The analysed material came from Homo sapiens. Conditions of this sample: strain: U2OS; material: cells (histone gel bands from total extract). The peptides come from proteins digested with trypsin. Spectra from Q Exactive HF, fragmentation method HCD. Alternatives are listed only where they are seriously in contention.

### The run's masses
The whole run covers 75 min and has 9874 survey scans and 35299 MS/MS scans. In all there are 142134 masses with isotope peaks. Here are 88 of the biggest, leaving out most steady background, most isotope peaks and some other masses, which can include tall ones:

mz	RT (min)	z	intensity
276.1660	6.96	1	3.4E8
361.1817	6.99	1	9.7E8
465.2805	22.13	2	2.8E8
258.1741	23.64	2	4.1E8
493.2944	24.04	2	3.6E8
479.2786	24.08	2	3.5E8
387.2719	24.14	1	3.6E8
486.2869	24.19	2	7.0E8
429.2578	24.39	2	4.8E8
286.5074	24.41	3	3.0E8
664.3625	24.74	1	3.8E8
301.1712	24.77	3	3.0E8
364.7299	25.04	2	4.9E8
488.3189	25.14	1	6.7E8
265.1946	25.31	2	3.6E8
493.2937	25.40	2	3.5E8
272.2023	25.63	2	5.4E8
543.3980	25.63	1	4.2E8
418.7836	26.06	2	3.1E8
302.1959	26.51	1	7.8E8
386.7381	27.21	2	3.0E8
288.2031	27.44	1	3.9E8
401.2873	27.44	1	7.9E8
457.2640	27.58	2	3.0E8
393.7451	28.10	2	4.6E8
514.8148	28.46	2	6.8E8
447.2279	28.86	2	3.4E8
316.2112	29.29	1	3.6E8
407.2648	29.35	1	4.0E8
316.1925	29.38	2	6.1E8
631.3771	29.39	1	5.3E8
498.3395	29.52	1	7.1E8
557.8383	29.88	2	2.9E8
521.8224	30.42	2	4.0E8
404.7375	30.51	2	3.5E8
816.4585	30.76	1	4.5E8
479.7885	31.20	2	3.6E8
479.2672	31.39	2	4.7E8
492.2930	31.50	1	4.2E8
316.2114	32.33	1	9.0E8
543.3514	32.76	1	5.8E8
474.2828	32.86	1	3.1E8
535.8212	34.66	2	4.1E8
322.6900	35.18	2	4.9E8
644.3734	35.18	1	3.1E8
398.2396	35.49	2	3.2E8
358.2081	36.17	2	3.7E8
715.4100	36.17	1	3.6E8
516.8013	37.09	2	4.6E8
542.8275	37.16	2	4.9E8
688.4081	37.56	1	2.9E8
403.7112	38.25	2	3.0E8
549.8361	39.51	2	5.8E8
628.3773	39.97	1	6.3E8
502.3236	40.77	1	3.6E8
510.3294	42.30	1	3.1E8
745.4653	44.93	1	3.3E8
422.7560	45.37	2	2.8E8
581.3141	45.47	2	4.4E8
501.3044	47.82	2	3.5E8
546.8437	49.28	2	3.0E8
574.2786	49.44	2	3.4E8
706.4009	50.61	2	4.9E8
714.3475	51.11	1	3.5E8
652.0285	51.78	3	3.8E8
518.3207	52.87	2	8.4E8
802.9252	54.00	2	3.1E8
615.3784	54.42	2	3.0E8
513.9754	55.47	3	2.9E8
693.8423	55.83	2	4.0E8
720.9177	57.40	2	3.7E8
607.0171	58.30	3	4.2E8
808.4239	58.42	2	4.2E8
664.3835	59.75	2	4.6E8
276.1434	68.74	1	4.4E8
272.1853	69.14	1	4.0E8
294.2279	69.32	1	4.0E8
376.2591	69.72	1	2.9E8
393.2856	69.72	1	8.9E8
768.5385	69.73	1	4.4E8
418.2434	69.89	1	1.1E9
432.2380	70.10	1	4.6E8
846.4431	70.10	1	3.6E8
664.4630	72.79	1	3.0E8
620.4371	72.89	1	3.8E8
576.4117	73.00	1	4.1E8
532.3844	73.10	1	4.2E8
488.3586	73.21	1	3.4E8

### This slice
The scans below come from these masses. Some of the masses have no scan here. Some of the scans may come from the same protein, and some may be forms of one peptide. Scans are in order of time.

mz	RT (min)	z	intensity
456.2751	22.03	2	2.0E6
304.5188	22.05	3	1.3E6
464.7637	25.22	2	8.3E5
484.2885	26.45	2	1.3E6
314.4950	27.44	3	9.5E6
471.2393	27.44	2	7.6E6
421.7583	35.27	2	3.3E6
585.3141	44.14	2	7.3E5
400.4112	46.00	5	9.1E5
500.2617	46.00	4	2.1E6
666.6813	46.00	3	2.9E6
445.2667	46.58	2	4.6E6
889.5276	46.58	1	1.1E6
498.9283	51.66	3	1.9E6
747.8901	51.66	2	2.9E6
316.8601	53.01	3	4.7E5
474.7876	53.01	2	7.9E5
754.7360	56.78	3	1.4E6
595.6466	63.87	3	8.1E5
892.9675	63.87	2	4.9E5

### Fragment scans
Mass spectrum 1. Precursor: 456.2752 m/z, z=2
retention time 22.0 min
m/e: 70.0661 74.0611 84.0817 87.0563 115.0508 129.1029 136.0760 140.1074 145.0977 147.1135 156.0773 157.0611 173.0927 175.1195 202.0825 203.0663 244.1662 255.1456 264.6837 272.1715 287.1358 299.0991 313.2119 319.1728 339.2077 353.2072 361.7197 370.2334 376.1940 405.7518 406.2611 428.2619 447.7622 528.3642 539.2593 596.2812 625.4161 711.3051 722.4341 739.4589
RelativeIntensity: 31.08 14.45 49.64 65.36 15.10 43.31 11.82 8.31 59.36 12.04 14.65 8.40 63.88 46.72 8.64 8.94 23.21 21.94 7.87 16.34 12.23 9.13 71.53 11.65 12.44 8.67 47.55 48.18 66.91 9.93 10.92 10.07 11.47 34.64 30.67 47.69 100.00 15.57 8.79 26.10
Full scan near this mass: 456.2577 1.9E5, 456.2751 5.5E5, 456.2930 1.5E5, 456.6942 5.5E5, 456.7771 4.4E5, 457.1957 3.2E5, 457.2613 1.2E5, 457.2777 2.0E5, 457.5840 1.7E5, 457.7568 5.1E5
Best match: TANPPKKR
Match probability: 98%
Marked peaks: 70.0661 immonium P, 74.0611 a1, 84.0817 immonium K-NH3, 87.0563 immonium N, 145.0977 a2, 173.0927 b2, 175.1195 y1, 264.6837 y4(2+), 287.1358 b3, 313.2119 y5(2+), 361.7197 y6-NH3(2+), 370.2334 y6(2+), 405.7518 y7(2+), 447.7622 p-NH3(2+), 528.3642 y4, 625.4161 y5, 722.4341 y6-NH3, 739.4589 y6
Apparently also in the isolation window: GGSDGYGSGR/2 at m/z 456.69, with 115.0508 b2, 202.0825 b3, 319.1728 y3, 376.1940 y4, 539.2593 y5, 596.2812 y6, 711.3051 y7

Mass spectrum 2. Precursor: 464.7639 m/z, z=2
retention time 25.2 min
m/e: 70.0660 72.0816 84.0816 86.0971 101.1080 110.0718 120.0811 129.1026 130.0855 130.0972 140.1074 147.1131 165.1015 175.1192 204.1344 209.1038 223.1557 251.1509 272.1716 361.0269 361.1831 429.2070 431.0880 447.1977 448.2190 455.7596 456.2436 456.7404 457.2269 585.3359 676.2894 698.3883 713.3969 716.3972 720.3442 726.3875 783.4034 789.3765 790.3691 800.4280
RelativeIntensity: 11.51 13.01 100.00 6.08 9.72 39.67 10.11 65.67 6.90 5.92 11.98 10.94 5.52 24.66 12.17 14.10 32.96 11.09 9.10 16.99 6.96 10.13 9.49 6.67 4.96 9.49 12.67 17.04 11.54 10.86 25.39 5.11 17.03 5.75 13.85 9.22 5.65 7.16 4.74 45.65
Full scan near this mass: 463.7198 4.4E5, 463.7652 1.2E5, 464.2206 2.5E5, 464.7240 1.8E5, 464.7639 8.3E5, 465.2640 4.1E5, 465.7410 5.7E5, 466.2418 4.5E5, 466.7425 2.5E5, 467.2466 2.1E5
Best match: KSQEK(prop)PR
Match probability: 90%
Marked peaks: 70.0660 immonium P, 84.0816 immonium K-NH3, 101.1080 a1, 175.1192 y1, 272.1716 y2, 455.7596 p-H2O(2+), 585.3359 y4, 713.3969 y5, 783.4034 y6-NH3, 800.4280 y6

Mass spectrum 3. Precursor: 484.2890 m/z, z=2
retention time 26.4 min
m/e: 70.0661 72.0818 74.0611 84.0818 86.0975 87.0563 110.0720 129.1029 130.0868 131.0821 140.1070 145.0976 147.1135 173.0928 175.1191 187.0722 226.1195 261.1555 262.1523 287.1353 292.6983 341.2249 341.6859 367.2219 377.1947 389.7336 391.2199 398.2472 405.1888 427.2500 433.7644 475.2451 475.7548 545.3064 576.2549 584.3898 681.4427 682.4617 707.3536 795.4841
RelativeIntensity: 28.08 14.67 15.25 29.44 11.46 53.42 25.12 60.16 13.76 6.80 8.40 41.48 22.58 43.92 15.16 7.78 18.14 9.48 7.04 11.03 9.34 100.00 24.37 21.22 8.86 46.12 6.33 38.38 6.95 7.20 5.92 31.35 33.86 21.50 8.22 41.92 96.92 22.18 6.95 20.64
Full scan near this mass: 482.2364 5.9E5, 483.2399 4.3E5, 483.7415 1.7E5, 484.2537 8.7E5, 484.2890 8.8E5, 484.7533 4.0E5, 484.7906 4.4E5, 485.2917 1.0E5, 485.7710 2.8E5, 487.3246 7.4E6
Compared with scan 1, the neutral mass is about 56.03 Da heavier. Recurring here: scan 1's b2, b3 and y1. Shifted by that mass, divided by the ion's charge: that scan's y4 to 584.3898, y4(2+) to 292.6983, y5 to 681.4427, y5(2+) to 341.2249, y6 to 795.4841.
Best match: TANPPK(prop)KR
Match probability: 55%
Also possible: TANPPKK(prop)R (35%)
Marked peaks, taking the likeliest candidate: 70.0661 immonium P, 74.0611 a1, 84.0818 immonium K-NH3, 87.0563 immonium N, 145.0976 a2, 173.0928 b2, 175.1191 y1, 287.1353 b3, 292.6983 y4(2+), 341.2249 y5(2+), 389.7336 y6-NH3(2+), 398.2472 y6(2+), 433.7644 y7(2+), 584.3898 y4, 681.4427 y5, 795.4841 y6

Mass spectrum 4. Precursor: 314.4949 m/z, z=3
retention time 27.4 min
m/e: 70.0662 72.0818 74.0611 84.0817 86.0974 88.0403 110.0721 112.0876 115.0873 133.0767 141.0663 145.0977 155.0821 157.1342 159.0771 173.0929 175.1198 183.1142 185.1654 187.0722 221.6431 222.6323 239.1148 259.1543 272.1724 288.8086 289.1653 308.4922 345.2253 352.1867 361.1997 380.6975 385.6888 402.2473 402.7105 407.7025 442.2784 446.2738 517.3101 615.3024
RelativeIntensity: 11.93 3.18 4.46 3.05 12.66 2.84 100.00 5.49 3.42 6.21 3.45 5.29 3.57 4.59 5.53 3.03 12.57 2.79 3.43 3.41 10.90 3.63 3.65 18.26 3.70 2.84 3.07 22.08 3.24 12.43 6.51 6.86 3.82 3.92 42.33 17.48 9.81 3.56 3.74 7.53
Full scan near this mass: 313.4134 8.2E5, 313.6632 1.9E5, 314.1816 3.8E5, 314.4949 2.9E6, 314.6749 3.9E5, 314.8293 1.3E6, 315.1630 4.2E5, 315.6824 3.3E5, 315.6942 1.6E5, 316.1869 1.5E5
Best match: HTADRWR
Match probability: 99%
Marked peaks: 74.0611 immonium T, 88.0403 immonium D, 110.0721 immonium H, 112.0876 immonium R-NH3, 145.0977 internal-TA-CO, 155.0821 internal-TA-H2O, 159.0771 internal-AD-CO, 173.0929 internal-TA, 175.1198 y1, 187.0722 internal-AD, 239.1148 b2, 259.1543 y3(2+), 308.4922 p-H2O(3+), 352.1867 y5(2+), 361.1997 y2, 402.7105 y6(2+), 615.3024 y4-NH3

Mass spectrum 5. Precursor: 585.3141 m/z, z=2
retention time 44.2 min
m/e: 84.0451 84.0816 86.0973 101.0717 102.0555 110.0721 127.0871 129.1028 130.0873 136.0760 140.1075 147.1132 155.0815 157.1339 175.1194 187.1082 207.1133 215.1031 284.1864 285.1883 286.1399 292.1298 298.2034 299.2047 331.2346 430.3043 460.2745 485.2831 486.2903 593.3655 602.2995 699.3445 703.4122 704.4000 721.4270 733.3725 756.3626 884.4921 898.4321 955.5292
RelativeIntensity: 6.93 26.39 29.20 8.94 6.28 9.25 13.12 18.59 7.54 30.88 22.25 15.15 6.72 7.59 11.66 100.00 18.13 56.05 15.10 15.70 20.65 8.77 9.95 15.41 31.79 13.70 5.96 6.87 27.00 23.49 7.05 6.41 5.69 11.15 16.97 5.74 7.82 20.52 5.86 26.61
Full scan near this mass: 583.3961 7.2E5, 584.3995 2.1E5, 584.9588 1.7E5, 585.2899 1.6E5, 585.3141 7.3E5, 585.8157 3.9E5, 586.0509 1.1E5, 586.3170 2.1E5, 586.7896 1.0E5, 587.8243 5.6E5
Best match: DVAYQYVK(prop)K
Match probability: 90%
Marked peaks: 84.0451 immonium Q-NH3, 84.0816 immonium K-NH3, 101.0717 immonium Q, 129.1028 y1-H2O, 130.0873 y1-NH3, 136.0760 immonium Y, 147.1132 y1, 187.1082 a2, 215.1031 b2, 286.1399 b3, 292.1298 internal-YQ, 331.2346 y2, 430.3043 y3, 593.3655 y4, 704.4000 y5-NH3, 721.4270 y5, 884.4921 y6, 955.5292 y7

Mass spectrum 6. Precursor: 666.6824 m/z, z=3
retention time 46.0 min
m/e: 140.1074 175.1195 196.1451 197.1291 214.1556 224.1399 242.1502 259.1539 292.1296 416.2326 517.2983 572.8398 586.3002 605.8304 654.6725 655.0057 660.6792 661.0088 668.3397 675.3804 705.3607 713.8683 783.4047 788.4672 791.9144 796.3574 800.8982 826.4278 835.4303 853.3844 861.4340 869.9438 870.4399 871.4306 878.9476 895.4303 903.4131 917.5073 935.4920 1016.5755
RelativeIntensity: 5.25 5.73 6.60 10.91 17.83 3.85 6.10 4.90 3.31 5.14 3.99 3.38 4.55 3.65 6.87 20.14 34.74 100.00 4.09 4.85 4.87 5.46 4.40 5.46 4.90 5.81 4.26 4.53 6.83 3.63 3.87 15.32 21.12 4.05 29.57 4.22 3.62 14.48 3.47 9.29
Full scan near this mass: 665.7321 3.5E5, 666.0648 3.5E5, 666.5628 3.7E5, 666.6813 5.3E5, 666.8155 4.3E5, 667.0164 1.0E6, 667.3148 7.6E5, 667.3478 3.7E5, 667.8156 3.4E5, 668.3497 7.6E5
Best match: QLSSGVSEIRHTADRWR
Match probability: 99%
Marked peaks: 175.1195 y1, 214.1556 a2, 224.1399 b2-H2O, 242.1502 b2, 259.1539 y3(2+), 517.2983 y3, 586.3002 y15(3+), 605.8304 y9(2+), 660.6792 p-H2O(3+), 661.0088 p-NH3(3+), 705.3607 y11-NH3(2+), 713.8683 y11(2+), 783.4047 y13-NH3(2+), 791.9144 y13(2+), 826.4278 y14-H2O(2+), 835.4303 y14(2+), 869.9438 y15-H2O(2+), 870.4399 y15-NH3(2+), 878.9476 y15(2+), 935.4920 y16(2+)

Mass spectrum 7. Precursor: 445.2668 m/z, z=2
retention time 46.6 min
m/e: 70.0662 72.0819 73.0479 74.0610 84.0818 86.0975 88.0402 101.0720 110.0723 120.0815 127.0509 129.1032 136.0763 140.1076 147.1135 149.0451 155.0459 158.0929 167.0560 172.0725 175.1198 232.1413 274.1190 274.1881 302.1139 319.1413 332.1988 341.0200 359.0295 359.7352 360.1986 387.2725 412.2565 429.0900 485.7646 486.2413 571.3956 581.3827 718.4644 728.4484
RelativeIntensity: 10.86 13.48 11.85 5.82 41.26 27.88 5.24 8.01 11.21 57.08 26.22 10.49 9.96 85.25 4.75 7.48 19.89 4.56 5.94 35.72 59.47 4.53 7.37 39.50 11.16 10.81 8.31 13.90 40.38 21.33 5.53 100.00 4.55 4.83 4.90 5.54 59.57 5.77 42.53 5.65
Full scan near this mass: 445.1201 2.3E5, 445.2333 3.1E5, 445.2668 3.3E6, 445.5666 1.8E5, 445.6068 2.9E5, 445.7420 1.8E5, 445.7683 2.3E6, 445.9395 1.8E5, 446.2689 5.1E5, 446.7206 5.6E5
Best match: GNFK(prop)LVR
Match probability: 90%
Marked peaks: 72.0819 immonium V, 86.0975 immonium L/I, 120.0815 immonium F, 155.0459 b2-NH3, 158.0929 y1-NH3, 172.0725 b2, 175.1198 y1, 274.1881 y2, 302.1139 b3-NH3, 319.1413 b3, 332.1988 internal-FK(prop), 359.7352 y5(2+), 387.2725 y3, 486.2413 b4-NH3, 571.3956 y4, 718.4644 y5

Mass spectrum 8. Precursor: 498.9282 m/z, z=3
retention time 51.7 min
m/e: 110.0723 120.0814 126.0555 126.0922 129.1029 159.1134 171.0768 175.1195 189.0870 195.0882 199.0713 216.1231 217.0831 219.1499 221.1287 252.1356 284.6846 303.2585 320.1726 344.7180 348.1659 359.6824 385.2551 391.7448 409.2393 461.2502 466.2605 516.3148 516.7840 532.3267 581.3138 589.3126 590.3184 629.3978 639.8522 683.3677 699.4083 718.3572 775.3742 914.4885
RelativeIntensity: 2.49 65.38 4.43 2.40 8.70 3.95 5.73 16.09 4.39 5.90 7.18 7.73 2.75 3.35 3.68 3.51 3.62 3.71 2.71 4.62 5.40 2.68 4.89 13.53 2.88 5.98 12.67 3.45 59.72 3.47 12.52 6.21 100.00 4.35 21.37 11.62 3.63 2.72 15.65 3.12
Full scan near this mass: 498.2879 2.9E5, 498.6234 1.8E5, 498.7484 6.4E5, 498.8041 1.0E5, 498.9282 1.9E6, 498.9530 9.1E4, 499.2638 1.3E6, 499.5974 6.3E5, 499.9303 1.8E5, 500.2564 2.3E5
Best match: ESVFTNERFPLR
Match probability: 99%
Marked peaks: 120.0814 immonium F, 175.1195 y1, 189.0870 a2, 199.0713 b2-H2O, 217.0831 b2, 344.7180 y5(2+), 385.2551 y3, 409.2393 y6(2+), 466.2605 y7(2+), 516.7840 y8(2+), 532.3267 y4, 581.3138 y9-H2O(2+), 590.3184 y9(2+), 639.8522 y10(2+), 683.3677 y11(2+), 914.4885 y7-NH3

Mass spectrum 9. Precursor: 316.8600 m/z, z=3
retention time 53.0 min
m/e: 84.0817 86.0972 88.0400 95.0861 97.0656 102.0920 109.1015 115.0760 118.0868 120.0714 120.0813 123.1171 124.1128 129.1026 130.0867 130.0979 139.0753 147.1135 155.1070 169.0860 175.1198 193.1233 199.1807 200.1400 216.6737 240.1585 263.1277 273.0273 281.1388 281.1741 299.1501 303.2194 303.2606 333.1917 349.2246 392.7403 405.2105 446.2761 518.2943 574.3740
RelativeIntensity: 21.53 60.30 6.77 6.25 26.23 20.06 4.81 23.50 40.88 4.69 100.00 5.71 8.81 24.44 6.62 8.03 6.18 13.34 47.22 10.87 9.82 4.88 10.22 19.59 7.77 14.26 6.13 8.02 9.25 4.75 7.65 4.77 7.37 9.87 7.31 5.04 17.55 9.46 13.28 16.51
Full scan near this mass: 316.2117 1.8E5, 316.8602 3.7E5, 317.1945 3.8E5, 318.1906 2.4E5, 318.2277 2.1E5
Best match: FNIKLWK
Match probability: 95%
Marked peaks: 84.0817 immonium K-NH3, 86.0972 immonium L/I, 120.0813 immonium F, 129.1026 y1-H2O, 130.0867 y1-NH3, 147.1135 y1, 333.1917 y2, 392.7403 y6-NH3(2+), 446.2761 y3, 574.3740 y4

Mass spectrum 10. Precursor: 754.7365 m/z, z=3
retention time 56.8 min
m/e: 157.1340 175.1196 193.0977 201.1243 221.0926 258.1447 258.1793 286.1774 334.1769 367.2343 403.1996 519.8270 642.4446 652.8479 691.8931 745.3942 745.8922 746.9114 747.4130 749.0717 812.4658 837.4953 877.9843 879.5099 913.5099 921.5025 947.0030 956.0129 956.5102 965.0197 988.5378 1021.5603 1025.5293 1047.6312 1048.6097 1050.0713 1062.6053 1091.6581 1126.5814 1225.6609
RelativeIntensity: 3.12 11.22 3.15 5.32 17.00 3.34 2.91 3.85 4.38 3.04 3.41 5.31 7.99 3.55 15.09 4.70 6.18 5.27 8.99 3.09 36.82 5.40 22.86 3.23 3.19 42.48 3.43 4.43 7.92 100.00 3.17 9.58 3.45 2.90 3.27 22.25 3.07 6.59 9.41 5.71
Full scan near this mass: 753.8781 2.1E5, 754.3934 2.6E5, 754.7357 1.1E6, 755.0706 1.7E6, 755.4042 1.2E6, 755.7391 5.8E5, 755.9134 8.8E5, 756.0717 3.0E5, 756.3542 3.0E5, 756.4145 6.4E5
Best match: YGISSMIQSQEK(prop)PDRVLVR
Match probability: 90%
Marked peaks: 175.1196 y1, 193.0977 a2, 201.1243 internal-IS, 221.0926 b2, 258.1447 internal-GIS, 334.1769 b3, 403.1996 b4-H2O, 519.8270 y8(2+), 642.4446 y5, 691.8931 y11(2+), 746.9114 y12-H2O(2+), 747.4130 y12-NH3(2+), 812.4658 y13(2+), 837.4953 y7-NH3, 877.9843 y14(2+), 921.5025 y15(2+), 956.0129 y16-H2O(2+), 956.5102 y16-NH3(2+), 965.0197 y16(2+), 1021.5603 y17(2+), 1050.0713 y18(2+)

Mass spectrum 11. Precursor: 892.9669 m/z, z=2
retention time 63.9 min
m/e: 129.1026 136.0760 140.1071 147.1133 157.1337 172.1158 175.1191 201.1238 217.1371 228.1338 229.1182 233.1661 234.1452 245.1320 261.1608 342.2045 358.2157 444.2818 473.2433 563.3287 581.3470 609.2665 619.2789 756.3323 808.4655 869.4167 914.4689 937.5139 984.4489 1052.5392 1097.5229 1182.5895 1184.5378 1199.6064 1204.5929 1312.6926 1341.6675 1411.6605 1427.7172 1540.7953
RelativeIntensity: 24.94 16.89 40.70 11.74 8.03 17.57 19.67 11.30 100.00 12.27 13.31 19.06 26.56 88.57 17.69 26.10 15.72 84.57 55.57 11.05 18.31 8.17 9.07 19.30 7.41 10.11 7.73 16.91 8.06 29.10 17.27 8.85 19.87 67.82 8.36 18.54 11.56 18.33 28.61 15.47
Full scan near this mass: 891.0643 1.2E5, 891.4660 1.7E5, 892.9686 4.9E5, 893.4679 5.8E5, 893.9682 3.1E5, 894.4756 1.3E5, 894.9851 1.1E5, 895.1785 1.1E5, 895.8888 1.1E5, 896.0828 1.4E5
Best match: MLLDIFDENLHPLSK
Match probability: 99%
Marked peaks: 129.1026 y1-H2O, 147.1133 y1, 201.1238 internal-LS, 217.1371 a2, 228.1338 internal-NL, 229.1182 internal-LD, 233.1661 internal-IF-CO, 234.1452 y2, 245.1320 b2, 261.1608 internal-IF, 342.2045 internal-LLD, 358.2157 b3, 444.2818 y4, 473.2433 b4, 563.3287 y5-H2O, 581.3470 y5, 808.4655 y7, 937.5139 y8, 1052.5392 y9, 1182.5895 y10-NH3, 1199.6064 y10, 1204.5929 b10, 1312.6926 y11, 1427.7172 y12, 1540.7953 y13

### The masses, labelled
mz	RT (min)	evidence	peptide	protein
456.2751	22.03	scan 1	TANPPKKR	PPP1CB
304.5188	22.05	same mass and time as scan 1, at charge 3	TANPPKKR	PPP1CB
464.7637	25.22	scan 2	KSQEK(prop)PR	DARS1
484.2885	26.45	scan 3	TANPPK(prop)KR (site uncertain)	PPP1CB
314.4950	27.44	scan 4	HTADRWR	HSPB1
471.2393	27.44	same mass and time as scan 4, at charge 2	HTADRWR	HSPB1
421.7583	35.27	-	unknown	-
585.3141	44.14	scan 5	DVAYQYVK(prop)K	SSBP1
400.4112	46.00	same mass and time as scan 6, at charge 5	QLSSGVSEIRHTADRWR	HSPB1
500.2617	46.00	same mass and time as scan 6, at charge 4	QLSSGVSEIRHTADRWR	HSPB1
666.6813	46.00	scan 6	QLSSGVSEIRHTADRWR	HSPB1
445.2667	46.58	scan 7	GNFK(prop)LVR	EIF2S3
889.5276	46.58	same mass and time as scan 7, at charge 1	GNFK(prop)LVR	EIF2S3
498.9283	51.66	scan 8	ESVFTNERFPLR	BUD23
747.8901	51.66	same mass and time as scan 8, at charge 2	ESVFTNERFPLR	BUD23
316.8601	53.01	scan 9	FNIKLWK	PPP1CB (or a close relative)
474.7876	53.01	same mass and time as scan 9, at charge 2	FNIKLWK	PPP1CB (or a close relative)
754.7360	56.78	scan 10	YGISSMIQSQEK(prop)PDRVLVR	DARS1
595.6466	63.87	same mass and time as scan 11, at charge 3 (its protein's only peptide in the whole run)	MLLDIFDENLHPLSK	CCNY (rests on one peptide)
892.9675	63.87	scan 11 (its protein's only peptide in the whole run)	MLLDIFDENLHPLSK	CCNY (rests on one peptide)

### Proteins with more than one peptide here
- Scans 1, 3 and 9: 2 peptides of Serine/threonine-protein phosphatase PP1-beta catalytic subunit (PPP1CB, P62140). These scans cover residues 143-149 and 320-327 of its 327 residues. 1 of the peptides could also come from a close relative.
- Scans 2 and 10: 2 peptides of Aspartate--tRNA ligase, cytoplasmic (DARS1, P14868). These scans cover residues 9-15 and 29-47 of its 501 residues.
- Scans 4 and 6: 2 peptides of Heat shock protein beta-1 (HSPB1, P04792). These scans cover residues 80-96 of its 205 residues.